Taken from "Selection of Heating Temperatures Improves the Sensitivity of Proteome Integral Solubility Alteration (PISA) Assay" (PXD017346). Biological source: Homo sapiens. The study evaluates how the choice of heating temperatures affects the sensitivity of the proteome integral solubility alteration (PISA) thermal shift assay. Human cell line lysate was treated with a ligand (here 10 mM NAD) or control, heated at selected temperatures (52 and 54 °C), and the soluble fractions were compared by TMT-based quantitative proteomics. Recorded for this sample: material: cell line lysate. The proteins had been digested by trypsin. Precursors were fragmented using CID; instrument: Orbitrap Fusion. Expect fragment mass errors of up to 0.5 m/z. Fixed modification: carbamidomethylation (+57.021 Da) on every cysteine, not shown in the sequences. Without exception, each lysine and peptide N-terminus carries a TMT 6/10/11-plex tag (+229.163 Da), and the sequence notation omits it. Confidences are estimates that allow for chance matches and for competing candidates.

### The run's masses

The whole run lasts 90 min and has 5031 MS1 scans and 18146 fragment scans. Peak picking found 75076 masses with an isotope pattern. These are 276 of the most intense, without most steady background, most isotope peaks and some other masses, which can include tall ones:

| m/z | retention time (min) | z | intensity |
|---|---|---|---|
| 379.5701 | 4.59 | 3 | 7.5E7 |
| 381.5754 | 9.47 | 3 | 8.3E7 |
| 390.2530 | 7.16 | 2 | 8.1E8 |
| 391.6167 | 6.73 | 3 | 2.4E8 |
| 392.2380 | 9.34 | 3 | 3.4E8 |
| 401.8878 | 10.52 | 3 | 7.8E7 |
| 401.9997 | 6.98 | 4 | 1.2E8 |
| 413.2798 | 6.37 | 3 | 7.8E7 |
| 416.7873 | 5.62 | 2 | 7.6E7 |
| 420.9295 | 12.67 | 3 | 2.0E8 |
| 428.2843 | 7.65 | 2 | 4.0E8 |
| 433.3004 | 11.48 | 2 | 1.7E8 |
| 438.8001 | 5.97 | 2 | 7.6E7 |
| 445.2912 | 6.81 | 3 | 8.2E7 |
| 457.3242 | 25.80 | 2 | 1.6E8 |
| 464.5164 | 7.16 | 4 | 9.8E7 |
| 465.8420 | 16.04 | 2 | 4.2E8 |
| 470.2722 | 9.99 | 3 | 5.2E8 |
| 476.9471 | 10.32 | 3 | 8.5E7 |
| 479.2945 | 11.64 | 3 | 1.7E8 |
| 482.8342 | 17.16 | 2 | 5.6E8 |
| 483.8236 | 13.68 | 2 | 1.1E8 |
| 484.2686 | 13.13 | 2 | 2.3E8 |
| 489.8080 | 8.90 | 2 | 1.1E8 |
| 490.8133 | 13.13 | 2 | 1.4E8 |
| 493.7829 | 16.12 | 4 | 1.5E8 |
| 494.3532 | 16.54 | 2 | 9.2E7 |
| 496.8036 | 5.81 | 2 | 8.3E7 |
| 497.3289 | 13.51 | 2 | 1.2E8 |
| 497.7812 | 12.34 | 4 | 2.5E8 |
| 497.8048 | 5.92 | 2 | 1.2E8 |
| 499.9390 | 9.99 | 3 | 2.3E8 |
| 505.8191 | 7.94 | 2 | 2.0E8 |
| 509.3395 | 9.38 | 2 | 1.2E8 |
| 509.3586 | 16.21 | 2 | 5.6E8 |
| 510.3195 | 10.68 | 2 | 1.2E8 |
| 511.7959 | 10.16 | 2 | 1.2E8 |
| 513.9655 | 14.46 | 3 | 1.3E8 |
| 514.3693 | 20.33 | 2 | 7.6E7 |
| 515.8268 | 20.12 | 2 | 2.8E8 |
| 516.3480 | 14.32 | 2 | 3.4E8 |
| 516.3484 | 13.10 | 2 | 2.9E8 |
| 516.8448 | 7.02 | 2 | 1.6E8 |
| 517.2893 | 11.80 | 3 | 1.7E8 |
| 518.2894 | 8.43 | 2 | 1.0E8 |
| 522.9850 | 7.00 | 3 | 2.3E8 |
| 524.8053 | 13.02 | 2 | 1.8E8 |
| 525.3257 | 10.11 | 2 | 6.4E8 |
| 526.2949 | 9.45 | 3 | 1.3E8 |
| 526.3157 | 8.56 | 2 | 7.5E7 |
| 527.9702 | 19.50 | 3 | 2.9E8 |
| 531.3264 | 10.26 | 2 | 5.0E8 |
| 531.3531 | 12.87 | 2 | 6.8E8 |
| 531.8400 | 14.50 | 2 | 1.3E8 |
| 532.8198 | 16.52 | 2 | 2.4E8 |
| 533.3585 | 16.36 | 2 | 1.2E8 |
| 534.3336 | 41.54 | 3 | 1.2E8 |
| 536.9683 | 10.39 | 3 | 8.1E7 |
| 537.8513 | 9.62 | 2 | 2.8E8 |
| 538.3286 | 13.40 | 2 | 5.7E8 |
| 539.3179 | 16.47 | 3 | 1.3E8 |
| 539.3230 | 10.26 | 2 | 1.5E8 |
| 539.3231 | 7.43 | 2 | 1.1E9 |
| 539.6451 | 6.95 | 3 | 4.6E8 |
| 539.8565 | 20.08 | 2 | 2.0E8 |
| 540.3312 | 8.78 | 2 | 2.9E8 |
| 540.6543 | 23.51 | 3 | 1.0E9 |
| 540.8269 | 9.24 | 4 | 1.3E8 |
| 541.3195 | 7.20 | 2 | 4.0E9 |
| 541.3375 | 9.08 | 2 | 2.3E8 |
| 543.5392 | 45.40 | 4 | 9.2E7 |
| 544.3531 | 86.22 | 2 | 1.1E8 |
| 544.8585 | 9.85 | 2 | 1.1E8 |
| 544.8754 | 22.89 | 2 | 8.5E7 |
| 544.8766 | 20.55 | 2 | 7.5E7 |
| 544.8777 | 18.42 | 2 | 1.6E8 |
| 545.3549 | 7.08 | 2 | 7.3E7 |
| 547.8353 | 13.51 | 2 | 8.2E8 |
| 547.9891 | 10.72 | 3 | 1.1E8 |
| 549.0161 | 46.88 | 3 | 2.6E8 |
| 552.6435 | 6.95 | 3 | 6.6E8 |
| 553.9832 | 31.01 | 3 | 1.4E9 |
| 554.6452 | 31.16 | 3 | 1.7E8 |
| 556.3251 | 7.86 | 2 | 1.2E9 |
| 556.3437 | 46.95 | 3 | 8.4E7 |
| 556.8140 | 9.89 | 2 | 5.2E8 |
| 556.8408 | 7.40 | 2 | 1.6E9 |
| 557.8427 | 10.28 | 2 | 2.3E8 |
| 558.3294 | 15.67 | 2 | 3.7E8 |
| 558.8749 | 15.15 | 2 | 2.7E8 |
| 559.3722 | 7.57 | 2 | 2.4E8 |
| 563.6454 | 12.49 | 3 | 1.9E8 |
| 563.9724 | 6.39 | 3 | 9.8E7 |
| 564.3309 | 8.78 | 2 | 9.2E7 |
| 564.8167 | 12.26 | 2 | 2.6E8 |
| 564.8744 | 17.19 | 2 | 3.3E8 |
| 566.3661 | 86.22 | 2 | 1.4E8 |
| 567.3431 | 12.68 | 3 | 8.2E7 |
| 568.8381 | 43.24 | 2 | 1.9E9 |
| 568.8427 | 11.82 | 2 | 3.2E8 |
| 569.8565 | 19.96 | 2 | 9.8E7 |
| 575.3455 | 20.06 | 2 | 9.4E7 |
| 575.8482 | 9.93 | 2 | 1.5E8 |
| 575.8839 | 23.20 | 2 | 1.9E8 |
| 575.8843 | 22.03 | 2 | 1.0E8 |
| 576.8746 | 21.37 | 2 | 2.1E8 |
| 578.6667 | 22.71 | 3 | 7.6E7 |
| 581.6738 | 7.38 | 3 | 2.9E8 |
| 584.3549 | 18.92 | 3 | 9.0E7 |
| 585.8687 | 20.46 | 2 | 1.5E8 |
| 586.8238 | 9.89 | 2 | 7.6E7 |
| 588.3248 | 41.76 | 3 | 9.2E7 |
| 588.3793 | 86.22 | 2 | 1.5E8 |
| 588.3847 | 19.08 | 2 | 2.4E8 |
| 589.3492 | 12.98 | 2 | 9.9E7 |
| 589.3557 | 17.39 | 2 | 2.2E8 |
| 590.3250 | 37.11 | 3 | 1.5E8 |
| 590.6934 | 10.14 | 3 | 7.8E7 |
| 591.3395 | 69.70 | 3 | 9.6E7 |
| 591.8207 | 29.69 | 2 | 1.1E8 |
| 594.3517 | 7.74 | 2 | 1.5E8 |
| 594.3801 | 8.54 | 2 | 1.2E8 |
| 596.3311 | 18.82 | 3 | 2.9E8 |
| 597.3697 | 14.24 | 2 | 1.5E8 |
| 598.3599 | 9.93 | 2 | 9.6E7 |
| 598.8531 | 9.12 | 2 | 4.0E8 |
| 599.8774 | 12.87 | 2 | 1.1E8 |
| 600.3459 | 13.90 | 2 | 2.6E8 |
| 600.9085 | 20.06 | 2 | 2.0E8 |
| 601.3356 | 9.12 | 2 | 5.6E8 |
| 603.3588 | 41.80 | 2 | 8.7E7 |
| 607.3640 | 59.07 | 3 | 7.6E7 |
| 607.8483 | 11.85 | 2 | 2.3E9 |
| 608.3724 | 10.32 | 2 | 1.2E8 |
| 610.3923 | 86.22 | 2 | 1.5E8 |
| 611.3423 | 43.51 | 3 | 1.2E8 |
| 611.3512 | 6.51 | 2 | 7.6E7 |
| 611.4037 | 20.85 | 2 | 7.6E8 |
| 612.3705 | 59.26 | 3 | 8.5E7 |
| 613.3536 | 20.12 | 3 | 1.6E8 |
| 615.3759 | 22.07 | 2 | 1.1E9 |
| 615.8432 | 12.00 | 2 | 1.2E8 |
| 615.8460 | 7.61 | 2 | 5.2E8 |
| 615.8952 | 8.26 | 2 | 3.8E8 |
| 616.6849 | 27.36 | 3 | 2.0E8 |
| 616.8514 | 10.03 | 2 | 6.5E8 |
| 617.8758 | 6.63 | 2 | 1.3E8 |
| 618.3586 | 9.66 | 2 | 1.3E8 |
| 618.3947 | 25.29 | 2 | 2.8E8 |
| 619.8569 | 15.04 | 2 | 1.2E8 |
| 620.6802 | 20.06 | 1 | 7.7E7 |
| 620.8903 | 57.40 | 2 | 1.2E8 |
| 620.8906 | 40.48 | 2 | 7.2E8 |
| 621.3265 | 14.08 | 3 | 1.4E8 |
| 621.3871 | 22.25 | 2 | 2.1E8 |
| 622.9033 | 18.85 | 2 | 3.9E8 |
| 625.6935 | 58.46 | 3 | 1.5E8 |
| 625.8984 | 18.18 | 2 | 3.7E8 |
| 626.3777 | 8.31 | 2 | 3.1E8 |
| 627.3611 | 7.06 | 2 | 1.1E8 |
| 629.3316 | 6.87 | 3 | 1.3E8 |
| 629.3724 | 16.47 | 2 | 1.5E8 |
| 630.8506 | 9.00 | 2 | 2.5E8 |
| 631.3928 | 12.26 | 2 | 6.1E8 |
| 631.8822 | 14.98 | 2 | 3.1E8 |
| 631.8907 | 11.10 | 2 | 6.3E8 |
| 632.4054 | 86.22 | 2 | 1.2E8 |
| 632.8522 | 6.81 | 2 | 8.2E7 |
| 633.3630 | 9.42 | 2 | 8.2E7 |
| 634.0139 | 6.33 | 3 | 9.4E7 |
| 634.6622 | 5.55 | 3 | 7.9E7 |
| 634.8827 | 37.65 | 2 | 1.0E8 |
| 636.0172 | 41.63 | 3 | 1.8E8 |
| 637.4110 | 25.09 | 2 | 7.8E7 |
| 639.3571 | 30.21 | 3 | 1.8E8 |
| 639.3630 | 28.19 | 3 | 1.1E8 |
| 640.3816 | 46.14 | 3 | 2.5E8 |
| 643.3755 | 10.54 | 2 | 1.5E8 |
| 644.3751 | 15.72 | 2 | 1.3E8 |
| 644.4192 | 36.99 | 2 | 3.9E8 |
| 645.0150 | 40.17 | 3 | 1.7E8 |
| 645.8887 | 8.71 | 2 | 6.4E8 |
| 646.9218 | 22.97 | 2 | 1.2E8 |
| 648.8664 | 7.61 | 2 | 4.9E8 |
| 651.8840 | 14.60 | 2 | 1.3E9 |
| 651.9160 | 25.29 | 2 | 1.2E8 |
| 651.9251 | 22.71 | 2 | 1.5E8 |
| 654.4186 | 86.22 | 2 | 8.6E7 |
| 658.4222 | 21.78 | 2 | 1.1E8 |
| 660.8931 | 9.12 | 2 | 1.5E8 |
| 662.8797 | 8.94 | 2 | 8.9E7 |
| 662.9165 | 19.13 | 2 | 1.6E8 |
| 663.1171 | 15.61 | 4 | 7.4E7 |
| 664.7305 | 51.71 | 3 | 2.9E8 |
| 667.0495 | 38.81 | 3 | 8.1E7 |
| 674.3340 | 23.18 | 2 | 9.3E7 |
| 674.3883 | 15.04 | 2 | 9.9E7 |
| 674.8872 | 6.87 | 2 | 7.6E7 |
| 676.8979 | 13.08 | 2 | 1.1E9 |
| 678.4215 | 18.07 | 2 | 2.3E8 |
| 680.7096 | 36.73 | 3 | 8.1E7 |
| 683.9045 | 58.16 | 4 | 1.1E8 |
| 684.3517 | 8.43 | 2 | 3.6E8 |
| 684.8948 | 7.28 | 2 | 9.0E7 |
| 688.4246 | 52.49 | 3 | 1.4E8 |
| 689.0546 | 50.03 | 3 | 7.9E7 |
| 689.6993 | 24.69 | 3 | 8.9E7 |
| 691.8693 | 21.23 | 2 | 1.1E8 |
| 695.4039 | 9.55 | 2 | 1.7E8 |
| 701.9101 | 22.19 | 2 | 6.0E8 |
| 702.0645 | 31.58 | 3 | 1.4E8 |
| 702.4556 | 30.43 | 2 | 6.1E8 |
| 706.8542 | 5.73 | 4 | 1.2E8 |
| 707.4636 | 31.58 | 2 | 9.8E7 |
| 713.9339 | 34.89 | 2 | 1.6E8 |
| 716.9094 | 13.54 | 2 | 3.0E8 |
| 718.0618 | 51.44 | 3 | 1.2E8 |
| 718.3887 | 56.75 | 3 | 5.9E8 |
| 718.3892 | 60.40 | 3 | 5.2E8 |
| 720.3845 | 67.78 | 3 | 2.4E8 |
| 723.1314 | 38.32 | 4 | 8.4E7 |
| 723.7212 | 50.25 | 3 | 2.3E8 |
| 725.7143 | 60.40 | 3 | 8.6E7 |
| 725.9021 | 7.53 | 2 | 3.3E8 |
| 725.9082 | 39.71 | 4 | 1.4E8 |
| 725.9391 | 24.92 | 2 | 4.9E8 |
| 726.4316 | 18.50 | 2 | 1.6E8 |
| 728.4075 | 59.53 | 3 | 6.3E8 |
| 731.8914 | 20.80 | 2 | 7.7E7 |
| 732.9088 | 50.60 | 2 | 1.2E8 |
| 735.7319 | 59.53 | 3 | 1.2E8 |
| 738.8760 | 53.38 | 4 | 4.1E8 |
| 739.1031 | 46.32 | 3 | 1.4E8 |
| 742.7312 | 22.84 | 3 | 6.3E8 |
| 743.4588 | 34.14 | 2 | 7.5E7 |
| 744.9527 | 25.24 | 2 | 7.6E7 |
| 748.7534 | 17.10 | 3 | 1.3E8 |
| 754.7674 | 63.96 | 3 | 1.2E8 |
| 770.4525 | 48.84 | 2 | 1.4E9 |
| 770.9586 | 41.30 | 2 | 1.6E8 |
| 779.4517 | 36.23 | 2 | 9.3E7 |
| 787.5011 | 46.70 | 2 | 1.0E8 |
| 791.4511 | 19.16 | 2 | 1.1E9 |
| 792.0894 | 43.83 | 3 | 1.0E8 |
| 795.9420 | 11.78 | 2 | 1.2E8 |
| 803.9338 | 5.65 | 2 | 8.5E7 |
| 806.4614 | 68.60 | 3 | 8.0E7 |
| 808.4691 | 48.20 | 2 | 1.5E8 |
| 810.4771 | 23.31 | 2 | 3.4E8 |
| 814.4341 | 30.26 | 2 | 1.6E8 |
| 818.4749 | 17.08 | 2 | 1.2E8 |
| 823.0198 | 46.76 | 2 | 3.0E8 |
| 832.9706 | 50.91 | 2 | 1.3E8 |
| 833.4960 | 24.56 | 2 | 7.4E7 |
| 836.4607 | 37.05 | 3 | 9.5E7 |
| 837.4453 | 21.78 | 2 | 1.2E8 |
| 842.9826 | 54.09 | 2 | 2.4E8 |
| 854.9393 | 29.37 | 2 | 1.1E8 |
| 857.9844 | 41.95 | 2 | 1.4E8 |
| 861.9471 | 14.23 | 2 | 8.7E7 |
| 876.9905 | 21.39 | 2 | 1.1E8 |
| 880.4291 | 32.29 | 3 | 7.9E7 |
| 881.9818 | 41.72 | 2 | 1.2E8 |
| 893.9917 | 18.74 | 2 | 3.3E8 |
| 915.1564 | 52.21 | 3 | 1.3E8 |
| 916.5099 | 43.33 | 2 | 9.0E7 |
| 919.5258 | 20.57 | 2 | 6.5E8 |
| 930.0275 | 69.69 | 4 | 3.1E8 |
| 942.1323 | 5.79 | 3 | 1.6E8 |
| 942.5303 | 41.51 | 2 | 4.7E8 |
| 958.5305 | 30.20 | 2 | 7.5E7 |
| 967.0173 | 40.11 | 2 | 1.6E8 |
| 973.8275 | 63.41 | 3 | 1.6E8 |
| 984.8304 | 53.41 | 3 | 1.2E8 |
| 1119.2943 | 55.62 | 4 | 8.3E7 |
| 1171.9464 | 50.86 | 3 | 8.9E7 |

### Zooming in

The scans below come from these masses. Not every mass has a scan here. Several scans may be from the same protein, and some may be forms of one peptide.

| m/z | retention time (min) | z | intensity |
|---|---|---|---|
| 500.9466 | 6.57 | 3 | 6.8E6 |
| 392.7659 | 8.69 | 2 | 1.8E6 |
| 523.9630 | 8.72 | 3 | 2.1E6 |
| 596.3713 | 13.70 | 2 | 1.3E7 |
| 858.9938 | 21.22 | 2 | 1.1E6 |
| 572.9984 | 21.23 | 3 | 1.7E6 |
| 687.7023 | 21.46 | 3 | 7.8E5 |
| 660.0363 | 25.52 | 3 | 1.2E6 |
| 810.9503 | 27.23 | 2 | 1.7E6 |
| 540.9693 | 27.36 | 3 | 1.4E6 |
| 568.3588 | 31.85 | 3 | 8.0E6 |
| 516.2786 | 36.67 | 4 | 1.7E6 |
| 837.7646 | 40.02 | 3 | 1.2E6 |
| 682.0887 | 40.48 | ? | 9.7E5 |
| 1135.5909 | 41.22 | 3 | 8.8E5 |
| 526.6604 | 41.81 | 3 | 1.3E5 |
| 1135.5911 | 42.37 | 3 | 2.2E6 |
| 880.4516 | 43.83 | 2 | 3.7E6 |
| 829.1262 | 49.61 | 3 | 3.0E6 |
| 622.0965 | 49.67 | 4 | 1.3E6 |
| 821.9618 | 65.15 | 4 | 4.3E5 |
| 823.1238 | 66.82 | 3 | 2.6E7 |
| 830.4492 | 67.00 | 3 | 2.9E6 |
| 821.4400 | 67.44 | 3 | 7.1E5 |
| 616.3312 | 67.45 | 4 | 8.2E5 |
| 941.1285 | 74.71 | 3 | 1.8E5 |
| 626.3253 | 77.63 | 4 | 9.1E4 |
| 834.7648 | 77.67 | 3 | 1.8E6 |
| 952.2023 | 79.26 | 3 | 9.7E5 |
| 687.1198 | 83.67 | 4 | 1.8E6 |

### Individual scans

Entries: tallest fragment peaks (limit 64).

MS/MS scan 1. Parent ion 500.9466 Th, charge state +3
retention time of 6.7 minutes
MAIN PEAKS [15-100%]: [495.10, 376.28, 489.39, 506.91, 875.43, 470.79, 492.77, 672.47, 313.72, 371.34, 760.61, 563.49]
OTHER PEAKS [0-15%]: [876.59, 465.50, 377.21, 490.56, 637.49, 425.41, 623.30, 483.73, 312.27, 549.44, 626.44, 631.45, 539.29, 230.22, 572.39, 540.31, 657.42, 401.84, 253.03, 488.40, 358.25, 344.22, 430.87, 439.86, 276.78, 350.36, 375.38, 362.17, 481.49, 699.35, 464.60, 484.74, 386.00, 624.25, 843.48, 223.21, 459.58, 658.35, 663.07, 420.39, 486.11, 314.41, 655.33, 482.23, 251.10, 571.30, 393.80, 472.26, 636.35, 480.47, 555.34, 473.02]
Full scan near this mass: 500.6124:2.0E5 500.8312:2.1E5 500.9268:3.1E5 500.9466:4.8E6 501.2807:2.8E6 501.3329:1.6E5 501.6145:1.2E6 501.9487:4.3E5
Best hit: QICEDHIK
ID confidence: 99%
Ion assignments: y3^2 at 313.72, y4^2 at 371.34, y1 at 376.28, y1 isotope at 377.21, y2 at 489.39, y2 isotope at 490.56, parent-H2O^3 at 495.10, b6^2 at 506.91, b7^2 or y7-H2O^2 at 563.49, y7^2 at 572.39, y3 at 626.44, b3 at 631.45, b5 at 875.43, b5 isotope at 876.59

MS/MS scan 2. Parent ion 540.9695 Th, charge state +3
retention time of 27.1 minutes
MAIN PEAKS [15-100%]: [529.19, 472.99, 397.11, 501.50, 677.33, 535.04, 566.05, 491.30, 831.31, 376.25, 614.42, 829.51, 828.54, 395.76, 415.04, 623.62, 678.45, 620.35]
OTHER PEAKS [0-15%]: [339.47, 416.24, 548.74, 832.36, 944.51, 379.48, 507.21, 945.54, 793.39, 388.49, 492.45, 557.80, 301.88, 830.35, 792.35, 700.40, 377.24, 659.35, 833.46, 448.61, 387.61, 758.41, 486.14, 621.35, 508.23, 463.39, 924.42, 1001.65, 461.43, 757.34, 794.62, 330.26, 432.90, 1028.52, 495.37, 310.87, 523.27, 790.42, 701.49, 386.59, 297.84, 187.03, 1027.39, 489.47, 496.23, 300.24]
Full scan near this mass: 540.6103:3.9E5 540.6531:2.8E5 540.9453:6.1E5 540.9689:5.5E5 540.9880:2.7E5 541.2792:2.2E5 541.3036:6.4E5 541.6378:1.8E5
Best hit: IEEVMIGEDK
ID confidence: 99%
Ion assignments: y1 at 376.25, y1 isotope at 377.24, y5^2 at 395.76, y6^2 at 461.43, b6^2 at 472.99, y2 at 491.30, y2 isotope at 492.45, b7^2 at 501.50, parent-H2O^3 at 535.04, b8^2 at 566.05, b9-H2O^2 at 614.42, y3 at 620.35, y3 isotope at 621.35, b9^2 at 623.62, y4-H2O at 659.35, y4 at 677.33, y4 isotope at 678.45, b4 at 700.40, b4 isotope at 701.49, y5 at 790.42, b5 at 831.31, b5 isotope at 832.36, b6 at 944.51, b6 isotope at 945.54, b7 at 1001.65

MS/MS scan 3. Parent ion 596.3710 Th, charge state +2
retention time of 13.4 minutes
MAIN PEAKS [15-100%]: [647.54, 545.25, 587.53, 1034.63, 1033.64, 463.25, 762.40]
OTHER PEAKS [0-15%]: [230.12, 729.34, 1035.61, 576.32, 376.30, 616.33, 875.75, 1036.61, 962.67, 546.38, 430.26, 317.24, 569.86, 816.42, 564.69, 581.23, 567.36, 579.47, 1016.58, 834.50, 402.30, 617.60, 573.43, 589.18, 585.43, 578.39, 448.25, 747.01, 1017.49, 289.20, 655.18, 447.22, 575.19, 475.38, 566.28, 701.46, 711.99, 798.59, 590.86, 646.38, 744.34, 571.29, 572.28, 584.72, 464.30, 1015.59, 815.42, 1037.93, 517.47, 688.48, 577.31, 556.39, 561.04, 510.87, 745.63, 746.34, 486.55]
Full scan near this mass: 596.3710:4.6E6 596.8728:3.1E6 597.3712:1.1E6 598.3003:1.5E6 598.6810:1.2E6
Best hit: SLDALSK
ID confidence: 99%
Ion assignments: a1 at 289.20, b1 at 317.24, y1 at 376.30, a2 at 402.30, b2 at 430.26, y2 at 463.25, y2 isotope at 464.30, b3 at 545.25, b3 isotope at 546.38, y3 at 576.32, y3 isotope at 577.31, parent-H2O^2 at 587.53, b4 at 616.33, y4 at 647.54, a5 at 701.46, b5 at 729.34, y5-H2O at 744.34, y5 at 762.40, b6 at 816.42

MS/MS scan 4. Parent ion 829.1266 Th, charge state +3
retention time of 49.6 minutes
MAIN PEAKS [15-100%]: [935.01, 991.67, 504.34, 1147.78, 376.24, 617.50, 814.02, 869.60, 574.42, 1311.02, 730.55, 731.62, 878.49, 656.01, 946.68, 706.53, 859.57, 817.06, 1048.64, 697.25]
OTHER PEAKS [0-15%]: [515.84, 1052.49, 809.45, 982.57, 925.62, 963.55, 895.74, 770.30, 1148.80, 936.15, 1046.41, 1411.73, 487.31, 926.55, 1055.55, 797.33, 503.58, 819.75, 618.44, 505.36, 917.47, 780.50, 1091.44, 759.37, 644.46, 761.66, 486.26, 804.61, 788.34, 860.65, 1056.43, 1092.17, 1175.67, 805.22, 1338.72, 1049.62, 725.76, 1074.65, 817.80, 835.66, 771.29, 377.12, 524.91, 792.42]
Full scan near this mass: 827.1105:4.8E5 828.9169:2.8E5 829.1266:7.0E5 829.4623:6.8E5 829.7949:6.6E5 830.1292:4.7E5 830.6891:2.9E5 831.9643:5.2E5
Best hit: ETTGIVSMVYTQSEILQK
ID confidence: 99%
Ion assignments: y1 at 376.24, y1 isotope at 377.12, y2-NH3 at 487.31, y2 at 504.34, y2 isotope at 505.36, b9^2 at 574.42, y3 at 617.50, b10^2 at 656.01, b11^2 at 706.53, y4 at 730.55, b12-H2O^2 at 761.66, b12^2 at 770.30, b13-H2O^2 at 805.22, b13^2 at 814.02, y12-H2O^2 at 819.75, y5 at 859.57, y5 isotope at 860.65, b7 at 917.47, y14-H2O^2 at 925.62, b15^2 or y14^2 at 935.01, y6 at 946.68, b16-H2O^2 at 982.57, b16^2 at 991.67, b8 at 1048.64, b8 isotope at 1049.62, y7 at 1074.65, b9 at 1147.78, b9 isotope at 1148.80, y8 at 1175.67, y9 at 1338.72, b11 at 1411.73

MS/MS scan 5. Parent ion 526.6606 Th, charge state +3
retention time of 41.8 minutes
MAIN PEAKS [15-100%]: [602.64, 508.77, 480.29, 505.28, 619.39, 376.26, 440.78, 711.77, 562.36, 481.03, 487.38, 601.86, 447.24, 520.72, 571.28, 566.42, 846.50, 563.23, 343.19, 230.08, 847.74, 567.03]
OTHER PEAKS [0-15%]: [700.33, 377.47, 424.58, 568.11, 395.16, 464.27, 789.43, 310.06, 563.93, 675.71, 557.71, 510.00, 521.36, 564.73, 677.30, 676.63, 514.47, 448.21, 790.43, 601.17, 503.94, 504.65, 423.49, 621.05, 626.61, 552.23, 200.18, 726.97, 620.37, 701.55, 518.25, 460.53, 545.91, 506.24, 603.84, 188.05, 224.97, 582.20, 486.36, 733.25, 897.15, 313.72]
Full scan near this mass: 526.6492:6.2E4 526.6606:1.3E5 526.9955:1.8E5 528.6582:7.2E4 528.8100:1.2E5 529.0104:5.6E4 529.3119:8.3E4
Best hit: YLIGLGLGDAK
ID confidence: 99%
Ion assignments: y1 at 376.26, y6^2 or b5^2 at 395.16, y2 at 447.24, y2 isotope at 448.21, y8^2 or b7^2 at 480.29, b8^2 at 508.77, parent-H2O^3 at 520.72, y3 at 562.36, y3 isotope at 563.23, b9^2 at 566.42, b10^2 at 601.86, y4 or b3 at 619.39, y6 or b5 at 789.43, b6 at 846.50

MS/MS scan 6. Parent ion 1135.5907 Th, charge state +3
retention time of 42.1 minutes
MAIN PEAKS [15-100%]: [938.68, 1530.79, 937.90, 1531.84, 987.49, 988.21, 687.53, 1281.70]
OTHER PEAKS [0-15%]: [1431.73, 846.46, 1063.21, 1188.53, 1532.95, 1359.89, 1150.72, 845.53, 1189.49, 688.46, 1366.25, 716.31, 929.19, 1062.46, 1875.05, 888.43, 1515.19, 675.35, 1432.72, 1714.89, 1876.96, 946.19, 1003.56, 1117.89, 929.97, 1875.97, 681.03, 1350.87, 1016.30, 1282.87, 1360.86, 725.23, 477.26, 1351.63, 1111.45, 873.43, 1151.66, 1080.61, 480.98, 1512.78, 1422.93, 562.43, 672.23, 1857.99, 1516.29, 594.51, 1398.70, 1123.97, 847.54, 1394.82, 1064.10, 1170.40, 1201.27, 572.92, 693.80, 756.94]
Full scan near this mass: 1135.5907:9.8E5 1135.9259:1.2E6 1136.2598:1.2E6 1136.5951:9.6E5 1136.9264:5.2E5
Best hit: M[Oxidation]GQLGLGNQTDAVPSPAQIMYN[Deamidated]GQPITK
ID confidence: 75%
Other candidates: M[Oxidation]GQLGLGNQTDAVPSPAQIMYNGQ[Deamidated]PITK - 25%
Ion assignments, taking the likeliest candidate: y2 at 477.26, b3 at 562.43, b4 at 675.35, y4 at 687.53, y4 isotope at 688.46, b6 at 845.53, y15^2 at 937.90, y16^2 or y7 at 987.49, y18^2 at 1080.61, y8 at 1150.72, y8 isotope at 1151.66, y9 at 1281.70, y9 isotope at 1282.87, b24-H2O^2 at 1350.87, b24^2 at 1359.89, y10 at 1394.82, b12 at 1431.73, b12 isotope at 1432.72, b13-H2O at 1512.78, b13 at 1530.79, b13 isotope at 1531.84, b15 at 1714.89, y15-NH3 at 1857.99, y15 at 1875.05, y15 isotope at 1875.97

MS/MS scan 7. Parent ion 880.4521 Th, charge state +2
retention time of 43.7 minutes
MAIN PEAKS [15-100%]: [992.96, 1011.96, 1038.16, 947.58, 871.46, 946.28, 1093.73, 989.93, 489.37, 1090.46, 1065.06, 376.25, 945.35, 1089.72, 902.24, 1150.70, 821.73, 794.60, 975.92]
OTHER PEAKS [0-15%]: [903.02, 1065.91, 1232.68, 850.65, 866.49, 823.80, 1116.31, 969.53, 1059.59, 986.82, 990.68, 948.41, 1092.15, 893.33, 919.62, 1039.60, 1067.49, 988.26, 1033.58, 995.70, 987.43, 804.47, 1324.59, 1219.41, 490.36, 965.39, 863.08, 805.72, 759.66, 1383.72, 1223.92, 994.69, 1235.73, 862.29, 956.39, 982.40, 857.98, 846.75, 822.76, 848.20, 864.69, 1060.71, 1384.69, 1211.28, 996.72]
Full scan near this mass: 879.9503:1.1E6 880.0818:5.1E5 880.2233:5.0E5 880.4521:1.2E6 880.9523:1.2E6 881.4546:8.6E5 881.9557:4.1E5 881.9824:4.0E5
Best hit: SEGQHENFLNISR
ID confidence: 50%
Ion assignments: y4 at 489.37, y4 isotope at 490.36, y7-NH3 at 846.75, parent-H2O^2 at 871.46, y8-NH3 at 975.92, y8 at 992.96, b7-NH3 at 994.69, b7 at 1011.96

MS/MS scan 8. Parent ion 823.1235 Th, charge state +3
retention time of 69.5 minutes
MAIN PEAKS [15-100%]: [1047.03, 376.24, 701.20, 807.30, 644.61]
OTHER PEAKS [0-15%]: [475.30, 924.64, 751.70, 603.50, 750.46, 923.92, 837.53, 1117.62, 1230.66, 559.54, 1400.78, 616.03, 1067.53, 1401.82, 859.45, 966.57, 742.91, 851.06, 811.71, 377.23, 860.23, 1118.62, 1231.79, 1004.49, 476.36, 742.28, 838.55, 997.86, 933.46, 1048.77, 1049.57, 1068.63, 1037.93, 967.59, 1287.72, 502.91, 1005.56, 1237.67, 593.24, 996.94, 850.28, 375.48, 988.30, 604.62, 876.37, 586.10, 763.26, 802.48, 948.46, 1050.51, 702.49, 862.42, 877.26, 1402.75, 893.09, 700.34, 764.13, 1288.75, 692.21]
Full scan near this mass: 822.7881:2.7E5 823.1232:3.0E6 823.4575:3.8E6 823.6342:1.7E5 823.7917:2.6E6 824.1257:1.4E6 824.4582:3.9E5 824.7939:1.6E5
Best hit: EGTIGDMAILGITESFQVK
ID confidence: 99%
Ion assignments: y1 at 376.24, y1 isotope at 377.23, y2 at 475.30, y2 isotope at 476.36, b9^2 at 559.54, y3 at 603.50, y3 isotope at 604.62, b10^2 at 616.03, b11^2 at 644.61, b12^2 at 701.20, y4 at 750.46, b13^2 at 751.70, b14-H2O^2 or b14-NH3^2 at 807.30, y5 at 837.53, y5 isotope at 838.55, b15^2 at 859.45, b7 at 933.46, y6 at 966.57, y6 isotope at 967.59, b8 at 1004.49, b8 isotope at 1005.56, b18^2 at 1047.03, y7 at 1067.53, y7 isotope at 1068.63, b9 at 1117.62, b9 isotope at 1118.62, b10 at 1230.66, b10 isotope at 1231.79, y9 at 1237.67, b11 at 1287.72, b11 isotope at 1288.75, b12 at 1400.78, b12 isotope at 1401.82

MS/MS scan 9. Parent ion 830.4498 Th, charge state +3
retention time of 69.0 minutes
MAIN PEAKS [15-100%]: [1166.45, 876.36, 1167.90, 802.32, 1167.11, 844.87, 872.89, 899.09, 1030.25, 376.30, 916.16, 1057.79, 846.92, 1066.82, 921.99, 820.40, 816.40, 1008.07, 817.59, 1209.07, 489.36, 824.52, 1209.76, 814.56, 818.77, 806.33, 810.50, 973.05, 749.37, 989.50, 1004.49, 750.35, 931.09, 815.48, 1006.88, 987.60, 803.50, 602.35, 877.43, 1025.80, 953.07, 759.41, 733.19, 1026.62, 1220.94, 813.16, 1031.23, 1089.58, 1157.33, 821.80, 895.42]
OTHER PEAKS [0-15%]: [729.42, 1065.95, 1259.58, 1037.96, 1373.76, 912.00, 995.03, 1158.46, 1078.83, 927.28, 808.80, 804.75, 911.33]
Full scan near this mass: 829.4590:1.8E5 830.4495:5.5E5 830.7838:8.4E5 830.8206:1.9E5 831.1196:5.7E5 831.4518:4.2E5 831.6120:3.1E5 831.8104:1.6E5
Best hit: EGTIGDMAILGITESFQVK and a sodium ion in place of a proton (+21.982 Da), position not fixed by the fragments
ID confidence: 40%
Ion assignments: y1 at 376.30, a3 at 489.36, b6 at 802.32, b6 isotope at 803.50, parent-H2O^3 at 824.52, y13^2 at 844.87, b8 at 1004.49, b17^2 at 1008.07, y17^2 at 1037.96, b18^2 at 1057.79, y18^2 at 1065.95, y7 at 1089.58, y9 at 1259.58

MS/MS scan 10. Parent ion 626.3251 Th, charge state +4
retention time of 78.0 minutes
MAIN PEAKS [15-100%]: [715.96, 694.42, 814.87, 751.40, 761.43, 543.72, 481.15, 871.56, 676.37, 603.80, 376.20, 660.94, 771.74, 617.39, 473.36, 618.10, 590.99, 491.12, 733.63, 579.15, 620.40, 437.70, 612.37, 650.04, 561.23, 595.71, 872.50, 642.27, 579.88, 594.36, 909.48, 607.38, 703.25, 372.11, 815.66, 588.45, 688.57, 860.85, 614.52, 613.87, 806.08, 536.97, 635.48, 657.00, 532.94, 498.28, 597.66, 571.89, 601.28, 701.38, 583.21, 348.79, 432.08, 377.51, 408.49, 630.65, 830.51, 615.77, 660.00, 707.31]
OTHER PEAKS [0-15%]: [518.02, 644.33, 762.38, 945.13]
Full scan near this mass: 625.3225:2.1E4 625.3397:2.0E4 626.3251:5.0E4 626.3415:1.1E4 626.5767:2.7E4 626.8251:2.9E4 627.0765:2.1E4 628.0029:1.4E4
Best hit: SLLSMLSDLQIYQDSFEQR
ID confidence: 99%
Ion assignments: y3 at 432.08, y8^2 at 536.97, y4-H2O at 561.23, y4 at 579.15, b11^2 at 715.96, b5 at 761.43, b5 isotope at 762.38, y12^2 at 771.74, y13^2 at 814.87, y14^2 at 871.56, y7 at 909.48

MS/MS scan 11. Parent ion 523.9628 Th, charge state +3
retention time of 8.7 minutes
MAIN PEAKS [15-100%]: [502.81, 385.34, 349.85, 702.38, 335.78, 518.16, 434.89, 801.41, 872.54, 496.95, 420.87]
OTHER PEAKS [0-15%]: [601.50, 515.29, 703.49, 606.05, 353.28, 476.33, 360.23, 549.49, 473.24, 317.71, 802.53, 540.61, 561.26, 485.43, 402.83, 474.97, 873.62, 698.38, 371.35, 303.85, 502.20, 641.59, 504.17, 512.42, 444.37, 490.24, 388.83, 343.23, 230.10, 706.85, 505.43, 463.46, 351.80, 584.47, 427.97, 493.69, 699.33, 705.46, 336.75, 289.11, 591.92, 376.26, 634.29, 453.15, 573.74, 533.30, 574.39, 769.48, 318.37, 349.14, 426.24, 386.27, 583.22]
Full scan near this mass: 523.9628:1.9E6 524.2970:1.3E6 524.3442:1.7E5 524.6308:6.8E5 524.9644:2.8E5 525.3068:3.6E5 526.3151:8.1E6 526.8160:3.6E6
Best hit: LM[Oxidation]AHAVTQLANR
ID confidence: 99%
Ion assignments: y2 at 289.11, b4^2 at 349.85, y6^2 at 351.80, y3 at 360.23, b5^2 at 385.34, b6^2 at 434.89, y4 at 473.24, b7-H2O^2 at 476.33, b7^2 at 485.43, b2 at 490.24, y9^2 at 505.43, parent-H2O^3 at 518.16, b8^2 at 549.49, b3 at 561.26, b9^2 at 606.05, b10^2 at 641.59, y6 at 702.38, y6 isotope at 703.49, y7 at 801.41, y7 isotope at 802.53, y8 at 872.54, y8 isotope at 873.62

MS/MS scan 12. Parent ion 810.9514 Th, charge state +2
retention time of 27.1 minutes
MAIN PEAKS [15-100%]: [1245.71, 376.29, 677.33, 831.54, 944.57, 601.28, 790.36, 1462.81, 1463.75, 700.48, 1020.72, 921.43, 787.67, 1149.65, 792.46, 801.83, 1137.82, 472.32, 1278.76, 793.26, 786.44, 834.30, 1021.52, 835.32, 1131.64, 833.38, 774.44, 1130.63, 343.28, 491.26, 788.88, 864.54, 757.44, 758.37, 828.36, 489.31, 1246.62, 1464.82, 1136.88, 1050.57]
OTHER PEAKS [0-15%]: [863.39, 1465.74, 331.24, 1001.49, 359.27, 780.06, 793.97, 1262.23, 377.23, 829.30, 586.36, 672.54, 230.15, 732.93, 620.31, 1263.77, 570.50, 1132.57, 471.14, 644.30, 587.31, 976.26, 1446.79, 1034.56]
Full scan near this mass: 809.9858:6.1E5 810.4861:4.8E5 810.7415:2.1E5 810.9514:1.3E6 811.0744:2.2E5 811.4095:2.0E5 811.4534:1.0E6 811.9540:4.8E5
The same neutral mass as scan 2, at another charge and at about the same time. Recurring here: scan 2's b5, b6, b7, y1, y2, y3, y4 and y5.
Best hit: IEEVMIGEDK
ID confidence: 99%
Ion assignments: b1 at 343.28, y1-NH3 at 359.27, y1 at 376.29, y1 isotope at 377.23, b2 at 472.32, y2 at 491.26, b3 at 601.28, y3 at 620.31, a4 at 672.54, y4 at 677.33, b4 at 700.48, y5 at 790.36, parent-H2O^2 at 801.83, b5 at 831.54, y6 at 921.43, b6 at 944.57, b7 at 1001.49, y7 at 1020.72, b8 at 1130.63, y8-H2O at 1131.64, y8-H2O isotope at 1132.57, y8 at 1149.65, b9 at 1245.71, b9 isotope at 1246.62, y9 at 1278.76

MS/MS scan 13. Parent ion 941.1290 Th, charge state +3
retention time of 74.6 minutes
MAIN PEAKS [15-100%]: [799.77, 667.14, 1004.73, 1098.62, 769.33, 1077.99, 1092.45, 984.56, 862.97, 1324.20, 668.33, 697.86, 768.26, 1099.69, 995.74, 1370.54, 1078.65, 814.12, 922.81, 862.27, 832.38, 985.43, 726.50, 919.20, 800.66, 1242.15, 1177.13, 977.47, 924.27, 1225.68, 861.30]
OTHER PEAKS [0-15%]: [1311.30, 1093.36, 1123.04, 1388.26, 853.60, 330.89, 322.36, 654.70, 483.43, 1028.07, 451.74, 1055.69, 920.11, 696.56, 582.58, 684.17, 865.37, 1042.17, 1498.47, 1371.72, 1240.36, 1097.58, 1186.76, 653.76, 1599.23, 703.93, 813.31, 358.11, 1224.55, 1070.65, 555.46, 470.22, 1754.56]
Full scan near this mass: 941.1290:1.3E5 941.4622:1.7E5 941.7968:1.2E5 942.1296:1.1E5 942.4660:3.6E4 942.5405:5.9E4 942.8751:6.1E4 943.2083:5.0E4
Best hit: QLLLASENPQQFMDYFSEEFR
ID confidence: 99%
Ion assignments: y2 at 322.36, b1 at 358.11, y5 at 667.14, y5 isotope at 668.33, b11^2 at 726.50, b12^2 at 799.77, y12^2 or y6 at 814.12, y13^2 at 862.27, b13^2 at 865.37, y14^2 at 919.20, b14^2 at 922.81, y7 at 977.47, b7 at 984.56, b7 isotope at 985.43, b15-H2O^2 at 995.74, b15^2 at 1004.73, a8 at 1070.65, b16^2 at 1077.99, y8 at 1092.45, y8 isotope at 1093.36, b8 at 1098.62, b8 isotope at 1099.69, b18-H2O^2 at 1177.13, b20^2 at 1324.20, y10 at 1370.54, y10 isotope at 1371.72, y11 at 1498.47

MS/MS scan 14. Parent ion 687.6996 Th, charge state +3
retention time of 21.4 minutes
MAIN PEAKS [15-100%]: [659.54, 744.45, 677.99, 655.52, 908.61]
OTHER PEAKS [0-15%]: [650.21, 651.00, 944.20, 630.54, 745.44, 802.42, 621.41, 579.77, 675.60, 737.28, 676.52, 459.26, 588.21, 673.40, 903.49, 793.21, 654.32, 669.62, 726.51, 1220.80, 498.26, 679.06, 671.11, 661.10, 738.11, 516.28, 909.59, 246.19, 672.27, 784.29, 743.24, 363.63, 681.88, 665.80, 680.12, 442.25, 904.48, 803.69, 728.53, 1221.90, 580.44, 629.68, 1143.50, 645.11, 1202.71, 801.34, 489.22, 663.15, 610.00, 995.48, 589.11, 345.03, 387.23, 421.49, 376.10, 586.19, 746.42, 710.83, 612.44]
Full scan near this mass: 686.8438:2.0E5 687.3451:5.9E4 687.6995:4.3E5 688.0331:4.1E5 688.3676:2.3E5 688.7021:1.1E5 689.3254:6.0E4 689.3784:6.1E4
Best hit: QDLSAPPGYTLTENVAR
ID confidence: 99%
Ion assignments: y2 at 246.19, y4 at 459.26, b8^2 at 498.26, b9^2 at 579.77, y5 at 588.21, y5 isotope at 589.11, b10-H2O^2 at 621.41, b10^2 at 630.54, y12-H2O^2 at 650.21, y12^2 at 659.54, b4 at 673.40, b11-H2O^2 at 677.99, b5 at 744.45, b5 isotope at 745.44, y7 at 802.42, y8 at 903.49, y8 isotope at 904.48, b15^2 at 908.61, b16^2 at 944.20

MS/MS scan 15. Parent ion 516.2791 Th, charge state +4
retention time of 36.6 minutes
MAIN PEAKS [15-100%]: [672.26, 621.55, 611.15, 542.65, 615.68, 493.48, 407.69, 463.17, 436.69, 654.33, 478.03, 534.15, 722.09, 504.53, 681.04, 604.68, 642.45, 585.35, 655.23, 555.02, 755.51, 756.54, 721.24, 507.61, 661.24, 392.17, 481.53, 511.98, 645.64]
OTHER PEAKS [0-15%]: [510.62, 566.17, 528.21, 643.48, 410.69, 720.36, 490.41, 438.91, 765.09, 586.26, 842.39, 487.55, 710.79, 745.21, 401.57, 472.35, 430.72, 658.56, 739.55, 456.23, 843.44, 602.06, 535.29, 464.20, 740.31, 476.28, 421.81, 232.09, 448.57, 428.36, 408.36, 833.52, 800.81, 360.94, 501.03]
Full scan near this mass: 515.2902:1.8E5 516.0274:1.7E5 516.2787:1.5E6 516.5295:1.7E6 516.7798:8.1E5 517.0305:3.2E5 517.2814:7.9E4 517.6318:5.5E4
Best hit: LIEGLSHEVIVSAACGR with a sodium ion in place of a proton (+21.982 Da) (unlocalised)
ID confidence: 90%
Ion assignments: y2 at 232.09, y3 at 392.17, y11^3 at 407.69, a2 at 428.36, y12^3 at 436.69, b2 at 456.23, y4 at 463.17, y4 isotope at 464.20, b7^2 at 490.41, y14^3 at 493.48, parent-H2O^4 at 511.98, y5 at 534.15, y5 isotope at 535.29, y10^2 at 542.65, b3 at 585.35, b3 isotope at 586.26, y11^2 at 611.15, b9^2 at 615.68, b4 at 642.45, b4 isotope at 643.48, y12^2 at 654.33, b10^2 at 672.26, y13^2 at 710.79, y7 at 720.36, y14^2 at 739.55, b5 at 755.51, b12^2 at 765.09, y8 at 833.52, b6 at 842.39, b6 isotope at 843.44

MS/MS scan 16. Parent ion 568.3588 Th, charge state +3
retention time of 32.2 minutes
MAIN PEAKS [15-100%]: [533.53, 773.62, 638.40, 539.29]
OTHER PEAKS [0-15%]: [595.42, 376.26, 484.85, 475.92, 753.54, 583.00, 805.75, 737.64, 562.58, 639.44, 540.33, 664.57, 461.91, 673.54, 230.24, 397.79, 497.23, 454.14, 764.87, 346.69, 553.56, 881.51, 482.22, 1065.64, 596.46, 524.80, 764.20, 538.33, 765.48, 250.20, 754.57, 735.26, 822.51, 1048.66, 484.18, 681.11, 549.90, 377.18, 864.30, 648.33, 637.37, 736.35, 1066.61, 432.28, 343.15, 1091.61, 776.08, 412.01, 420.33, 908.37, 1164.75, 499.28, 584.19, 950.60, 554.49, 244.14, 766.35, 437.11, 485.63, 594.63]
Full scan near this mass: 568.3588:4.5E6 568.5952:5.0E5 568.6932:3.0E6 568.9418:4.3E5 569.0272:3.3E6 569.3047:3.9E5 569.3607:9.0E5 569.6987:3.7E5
Best hit: LVPIQRDLYK
ID confidence: 30%
Ion assignments: y1 at 376.26, y1 isotope at 377.18, y2 or b3 at 539.29, parent-H2O^3 at 562.58, y7^2 or b8^2 at 583.00, b9^2 at 664.57

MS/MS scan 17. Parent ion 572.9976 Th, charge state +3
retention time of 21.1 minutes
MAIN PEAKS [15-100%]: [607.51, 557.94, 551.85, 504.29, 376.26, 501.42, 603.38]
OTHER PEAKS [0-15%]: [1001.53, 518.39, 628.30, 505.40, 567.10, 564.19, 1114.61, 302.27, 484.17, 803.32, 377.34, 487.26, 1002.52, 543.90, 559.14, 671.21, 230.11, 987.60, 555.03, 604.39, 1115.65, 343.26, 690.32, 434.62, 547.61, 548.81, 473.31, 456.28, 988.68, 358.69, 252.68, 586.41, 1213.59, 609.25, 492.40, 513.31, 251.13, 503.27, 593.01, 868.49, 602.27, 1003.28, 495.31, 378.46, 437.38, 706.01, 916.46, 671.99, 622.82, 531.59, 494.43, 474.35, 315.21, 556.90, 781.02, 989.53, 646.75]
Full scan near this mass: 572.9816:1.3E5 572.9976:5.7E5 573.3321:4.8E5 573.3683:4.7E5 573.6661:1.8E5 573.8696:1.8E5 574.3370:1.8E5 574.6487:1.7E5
Best hit: ITDSPEEIVQK
ID confidence: 99%
Ion assignments: y2^2 at 252.68, y3^2 at 302.27, b1 at 343.26, y4^2 at 358.69, y1 at 376.26, y1 isotope at 377.34, y2-NH3 at 487.26, b7^2 at 501.42, y2 at 504.29, y2 isotope at 505.40, b8^2 at 557.94, y3-NH3 at 586.41, y3 at 603.38, y3 isotope at 604.39, b9^2 at 607.51, b4-H2O or y9-H2O^2 at 628.30, b7 at 1001.53, b7 isotope at 1002.52, b8 at 1114.61, b8 isotope at 1115.65, b9 at 1213.59

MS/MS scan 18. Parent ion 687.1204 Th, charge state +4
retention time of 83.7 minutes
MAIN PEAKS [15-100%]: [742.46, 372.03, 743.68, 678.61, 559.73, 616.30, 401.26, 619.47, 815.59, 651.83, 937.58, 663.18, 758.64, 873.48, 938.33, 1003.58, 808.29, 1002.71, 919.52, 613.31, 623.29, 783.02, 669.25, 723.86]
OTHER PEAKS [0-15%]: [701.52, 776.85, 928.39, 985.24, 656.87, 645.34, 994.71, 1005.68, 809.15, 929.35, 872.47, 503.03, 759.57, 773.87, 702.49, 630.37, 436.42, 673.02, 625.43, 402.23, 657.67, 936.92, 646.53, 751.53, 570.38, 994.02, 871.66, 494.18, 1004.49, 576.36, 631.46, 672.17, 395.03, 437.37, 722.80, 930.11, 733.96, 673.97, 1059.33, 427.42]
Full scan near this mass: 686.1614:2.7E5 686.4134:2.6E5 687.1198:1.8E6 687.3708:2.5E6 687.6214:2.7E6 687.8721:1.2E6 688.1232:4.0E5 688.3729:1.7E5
Best hit: LSTVASTDILATVLEEMPPFPER
ID confidence: 99%
Ion assignments: y6^2 at 372.03, y3 at 401.26, y3 isotope at 402.23, b4 at 630.37, y5 at 645.34, b5 at 701.52, y6 at 742.46, b13^2 at 751.53, y13^2 at 758.64, b14^2 at 808.29, b15^2 at 872.47, y7 at 873.48, b17^2 at 1002.71

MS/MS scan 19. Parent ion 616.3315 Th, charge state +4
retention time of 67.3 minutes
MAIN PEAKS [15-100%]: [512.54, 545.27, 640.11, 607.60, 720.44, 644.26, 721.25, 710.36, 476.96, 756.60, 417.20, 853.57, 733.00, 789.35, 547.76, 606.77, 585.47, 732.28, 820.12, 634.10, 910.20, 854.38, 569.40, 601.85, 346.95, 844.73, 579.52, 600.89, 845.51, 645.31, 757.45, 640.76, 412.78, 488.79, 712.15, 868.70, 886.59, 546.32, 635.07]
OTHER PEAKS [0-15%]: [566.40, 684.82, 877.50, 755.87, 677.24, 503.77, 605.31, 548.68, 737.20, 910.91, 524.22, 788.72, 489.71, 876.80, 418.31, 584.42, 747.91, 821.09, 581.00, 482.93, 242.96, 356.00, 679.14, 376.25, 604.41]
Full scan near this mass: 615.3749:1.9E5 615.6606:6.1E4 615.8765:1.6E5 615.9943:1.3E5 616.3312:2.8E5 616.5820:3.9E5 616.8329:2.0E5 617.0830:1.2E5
Best hit: YMSVNQAAQQLLEIVQNQR
ID confidence: 99%
Ion assignments: y3 at 417.20, y3 isotope at 418.31, b2 at 524.22, y4 at 545.27, y4 isotope at 546.32, y5 at 644.26, y5 isotope at 645.31, y11^2 at 684.82, b4 at 710.36, y12^2 at 720.44, b11^2 at 732.28, y13^2 at 755.87, y14^2 at 820.12, b13^2 at 853.57, y7 at 886.59, b14^2 at 910.20

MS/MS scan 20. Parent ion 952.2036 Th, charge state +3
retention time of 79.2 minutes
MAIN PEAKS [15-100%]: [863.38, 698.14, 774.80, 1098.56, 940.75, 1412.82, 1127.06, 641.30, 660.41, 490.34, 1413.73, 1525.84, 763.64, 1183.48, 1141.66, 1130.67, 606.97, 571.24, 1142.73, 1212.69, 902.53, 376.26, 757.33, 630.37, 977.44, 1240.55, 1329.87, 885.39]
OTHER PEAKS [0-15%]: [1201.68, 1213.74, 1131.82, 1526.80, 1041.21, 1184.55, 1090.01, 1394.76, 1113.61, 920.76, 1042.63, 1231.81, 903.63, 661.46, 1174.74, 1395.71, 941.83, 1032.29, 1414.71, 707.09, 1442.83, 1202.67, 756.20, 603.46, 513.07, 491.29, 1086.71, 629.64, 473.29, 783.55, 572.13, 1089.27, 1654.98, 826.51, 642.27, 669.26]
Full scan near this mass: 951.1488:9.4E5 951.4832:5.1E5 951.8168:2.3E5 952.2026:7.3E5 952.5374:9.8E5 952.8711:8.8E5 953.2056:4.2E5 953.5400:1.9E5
Best hit: ASELPVSEVASILQADLQNGLNK
ID confidence: 99%
Ion assignments: y1 at 376.26, y2-NH3 at 473.29, y2 at 490.34, y2 isotope at 491.29, y3 at 603.46, b10^2 at 606.97, b4 at 630.37, b11-H2O^2 at 641.30, y4 at 660.41, y4 isotope at 661.46, b12-H2O^2 at 698.14, b12^2 at 707.09, b13^2 at 763.64, b6 at 826.51, b15^2 at 863.38, y6 at 902.53, y6 isotope at 903.63, b16^2 at 920.76, b17^2 at 977.44, b18-H2O^2 at 1032.29, b18^2 at 1041.21, b8 at 1042.63, b19-H2O^2 at 1089.27, b19^2 at 1098.56, b20^2 at 1127.06, y8 at 1130.67, y8 isotope at 1131.82, b9 at 1141.66, b9 isotope at 1142.73, b21^2 at 1183.48, y9 at 1201.68, y9 isotope at 1202.67, b10 at 1212.69, b10 isotope at 1213.74, b22^2 at 1240.55, y10 at 1329.87, b12-H2O at 1394.76, b12-H2O isotope at 1395.71, b12 at 1412.82, b12 isotope at 1413.73, y11 at 1442.83, b13 at 1525.84, b13 isotope at 1526.80

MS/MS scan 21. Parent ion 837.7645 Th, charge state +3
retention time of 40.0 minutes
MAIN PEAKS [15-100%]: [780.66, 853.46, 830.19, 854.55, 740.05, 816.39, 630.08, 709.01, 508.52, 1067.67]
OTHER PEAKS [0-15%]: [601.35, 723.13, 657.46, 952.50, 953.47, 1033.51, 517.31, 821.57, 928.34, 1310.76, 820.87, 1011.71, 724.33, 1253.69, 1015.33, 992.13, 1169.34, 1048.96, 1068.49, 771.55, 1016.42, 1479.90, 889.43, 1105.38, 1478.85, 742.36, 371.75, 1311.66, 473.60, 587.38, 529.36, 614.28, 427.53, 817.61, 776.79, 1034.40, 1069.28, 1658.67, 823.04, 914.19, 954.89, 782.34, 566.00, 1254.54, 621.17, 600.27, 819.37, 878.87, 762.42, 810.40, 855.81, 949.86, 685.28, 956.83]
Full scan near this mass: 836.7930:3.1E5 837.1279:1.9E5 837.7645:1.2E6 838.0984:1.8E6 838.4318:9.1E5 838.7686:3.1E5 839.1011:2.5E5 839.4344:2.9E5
Best hit: SCHAGFGSPAGWDVPVGALIQR
ID confidence: 99%
Ion assignments: b5^2 at 371.75, b8^2 at 517.31, y4 at 529.36, y5 at 600.27, b10^2 at 601.35, b3 at 614.28, b11^2 at 630.08, y6 at 657.46, b4 at 685.28, b12^2 at 723.13, y14^2 at 740.05, b5 at 742.36, b13^2 at 780.66, b14-H2O^2 at 820.87, b14^2 at 830.19, y8 at 853.46, y8 isotope at 854.55, b6 at 889.43, y18^2 at 914.19, b16^2 or b7-H2O at 928.34, y9 at 952.50, b18^2 at 992.13, b8 at 1033.51, b8 isotope at 1034.40, y10 at 1067.67, y10 isotope at 1068.49, b21^2 at 1169.34, y11 at 1253.69, y11 isotope at 1254.54, y12 at 1310.76, y12 isotope at 1311.66, y14 at 1478.85, y14 isotope at 1479.90, b14 at 1658.67

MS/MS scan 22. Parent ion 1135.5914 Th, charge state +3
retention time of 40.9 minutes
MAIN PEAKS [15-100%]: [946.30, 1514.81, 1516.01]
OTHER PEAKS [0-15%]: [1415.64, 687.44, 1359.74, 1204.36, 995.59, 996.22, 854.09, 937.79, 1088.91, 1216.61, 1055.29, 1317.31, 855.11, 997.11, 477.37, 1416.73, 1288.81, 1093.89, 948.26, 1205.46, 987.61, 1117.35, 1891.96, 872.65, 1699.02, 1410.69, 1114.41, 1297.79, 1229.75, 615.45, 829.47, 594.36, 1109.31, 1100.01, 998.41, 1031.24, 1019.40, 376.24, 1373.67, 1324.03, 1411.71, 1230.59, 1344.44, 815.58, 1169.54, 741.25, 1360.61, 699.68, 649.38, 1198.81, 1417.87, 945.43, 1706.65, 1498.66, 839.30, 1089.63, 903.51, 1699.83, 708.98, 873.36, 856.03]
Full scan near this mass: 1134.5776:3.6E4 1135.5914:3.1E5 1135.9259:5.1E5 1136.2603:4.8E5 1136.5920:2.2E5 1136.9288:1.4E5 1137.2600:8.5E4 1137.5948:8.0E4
Best hit: MGQLGLGNQTDAVPSPAQIM[Oxidation]YN[Deamidated]GQPITK
ID confidence: 95%
Ion assignments: y2 at 477.37, y4 at 687.44, y13^2 at 854.09, y6 at 872.65, y15^2 at 946.30, y7 at 987.61, y16^2 at 995.59, y18^2 at 1088.91, y22^2 at 1288.81, b24^2 at 1359.74, y10 at 1410.69, y10 isotope at 1411.71, b12 at 1415.64, b12 isotope at 1416.73, b13 at 1514.81, b13 isotope at 1516.01, b15 at 1699.02, b15 isotope at 1699.83

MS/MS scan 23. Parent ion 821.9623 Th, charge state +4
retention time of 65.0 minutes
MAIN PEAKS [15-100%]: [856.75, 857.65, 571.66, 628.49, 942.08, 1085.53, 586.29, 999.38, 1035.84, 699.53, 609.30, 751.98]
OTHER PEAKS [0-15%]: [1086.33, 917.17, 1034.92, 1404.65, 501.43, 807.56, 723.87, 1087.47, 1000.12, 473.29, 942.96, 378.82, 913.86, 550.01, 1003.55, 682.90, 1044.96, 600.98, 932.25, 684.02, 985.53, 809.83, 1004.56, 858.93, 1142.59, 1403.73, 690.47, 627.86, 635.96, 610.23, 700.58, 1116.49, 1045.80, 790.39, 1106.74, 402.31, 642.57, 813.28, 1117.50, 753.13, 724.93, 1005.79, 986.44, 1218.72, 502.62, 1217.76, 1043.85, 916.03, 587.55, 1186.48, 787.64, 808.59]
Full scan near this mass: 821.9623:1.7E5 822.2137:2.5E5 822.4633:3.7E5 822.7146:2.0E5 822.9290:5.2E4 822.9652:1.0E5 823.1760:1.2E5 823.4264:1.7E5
Best hit: DGALLGCSLTADGLPLHFFIQTVRPK
ID confidence: 99%
Ion assignments: b6^2 at 378.82, b2 at 402.31, y2 or b3 at 473.29, b4 at 586.29, y14^3 at 628.49, y9^2 at 682.90, b5 at 699.53, b5 isotope at 700.58, y17^3 at 723.87, b14^2 at 787.64, y12^2 at 856.75, b8-H2O at 985.53, b8-H2O isotope at 986.44, y15^2 at 999.38, b8 at 1003.55, y16^2 or b18^2 at 1034.92, y17^2 at 1085.53, b9 at 1116.49, b9 isotope at 1117.50, b12 at 1403.73

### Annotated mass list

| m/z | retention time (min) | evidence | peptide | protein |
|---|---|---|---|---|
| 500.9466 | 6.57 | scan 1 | QICEDHIK | CUL4B |
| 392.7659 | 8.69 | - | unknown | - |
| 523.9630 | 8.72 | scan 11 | LM[Oxidation]AHAVTQLANR | CCT2 |
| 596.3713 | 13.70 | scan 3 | SLDALSK | CCT6A |
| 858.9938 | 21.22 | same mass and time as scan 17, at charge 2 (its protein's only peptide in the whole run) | ITDSPEEIVQK | WARS2 (rests on one peptide) |
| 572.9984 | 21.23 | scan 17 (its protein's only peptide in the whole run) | ITDSPEEIVQK | WARS2 (rests on one peptide) |
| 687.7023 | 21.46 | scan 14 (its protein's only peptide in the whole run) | QDLSAPPGYTLTENVAR | MTCL1 (rests on one peptide) |
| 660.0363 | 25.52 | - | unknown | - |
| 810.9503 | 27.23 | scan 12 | IEEVMIGEDK | CCT2 |
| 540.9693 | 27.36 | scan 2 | IEEVMIGEDK | CCT2 |
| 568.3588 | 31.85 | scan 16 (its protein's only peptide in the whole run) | LVPIQRDLYK (only a guess) | ZNF2, if the peptide is right (rests on one peptide) |
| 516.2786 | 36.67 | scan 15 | LIEGLSHEVIVSAACGR with a sodium ion in place of a proton (+21.982 Da) (unlocalised) | RCC2 |
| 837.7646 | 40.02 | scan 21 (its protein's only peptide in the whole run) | SCHAGFGSPAGWDVPVGALIQR | MELTF (rests on one peptide) |
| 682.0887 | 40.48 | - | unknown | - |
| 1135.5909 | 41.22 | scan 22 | MGQLGLGNQTDAVPSPAQIM[Oxidation]YN[Deamidated]GQPITK | RCC2 |
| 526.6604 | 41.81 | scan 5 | YLIGLGLGDAK | DPH5 |
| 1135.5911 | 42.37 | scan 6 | M[Oxidation]GQLGLGNQTDAVPSPAQIMYN[Deamidated]GQPITK (site uncertain) | RCC2 |
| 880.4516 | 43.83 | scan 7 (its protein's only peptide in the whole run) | SEGQHENFLNISR (uncertain) | POLQ, if the peptide is right (rests on one peptide) |
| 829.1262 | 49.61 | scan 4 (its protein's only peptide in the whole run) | ETTGIVSMVYTQSEILQK | VPS45 (rests on one peptide) |
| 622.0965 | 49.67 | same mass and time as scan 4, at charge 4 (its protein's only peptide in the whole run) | ETTGIVSMVYTQSEILQK | VPS45 (rests on one peptide) |
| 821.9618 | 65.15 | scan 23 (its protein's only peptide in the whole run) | DGALLGCSLTADGLPLHFFIQTVRPK | MYORG (rests on one peptide) |
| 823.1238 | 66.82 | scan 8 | EGTIGDMAILGITESFQVK | CCT2 |
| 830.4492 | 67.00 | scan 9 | EGTIGDMAILGITESFQVK + a sodium ion in place of a proton (+21.982 Da) (site open) (only a guess) | CCT2, if the peptide is right |
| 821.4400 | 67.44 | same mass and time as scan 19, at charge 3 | YMSVNQAAQQLLEIVQNQR | DPH5 |
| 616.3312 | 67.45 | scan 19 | YMSVNQAAQQLLEIVQNQR | DPH5 |
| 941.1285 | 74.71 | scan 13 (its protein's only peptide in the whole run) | QLLLASENPQQFMDYFSEEFR | KIN (rests on one peptide) |
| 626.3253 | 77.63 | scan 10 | SLLSMLSDLQIYQDSFEQR | CUL4B |
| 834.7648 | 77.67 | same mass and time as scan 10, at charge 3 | SLLSMLSDLQIYQDSFEQR | CUL4B |
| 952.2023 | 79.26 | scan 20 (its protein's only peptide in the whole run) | ASELPVSEVASILQADLQNGLNK | ATP2C1 (rests on one peptide) |
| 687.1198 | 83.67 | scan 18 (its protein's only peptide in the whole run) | LSTVASTDILATVLEEMPPFPER | AP2A2 (rests on one peptide) |

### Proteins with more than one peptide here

- Scans 1 and 10: 2 peptides of Cullin-4B (CUL4B, Q13620). These scans cover residues 262-269 and 370-388 of its 913 residues.
- Scans 2, 8, 11 and 12: 3 peptides of T-complex protein 1 subunit beta (CCT2, P78371). These scans cover residues 349-358, 416-427 and 482-500 of its 535 residues. Scan 9 may belong here too.
- Scans 5 and 19: 2 peptides of Diphthine methyl ester synthase (DPH5, Q9H2P9). These scans cover residues 3-13 and 187-205 of its 285 residues.
- Scans 6, 15 and 22: 2 peptides of Protein RCC2 (RCC2, Q9P258). These scans cover residues 195-211 and 231-258 of its 522 residues.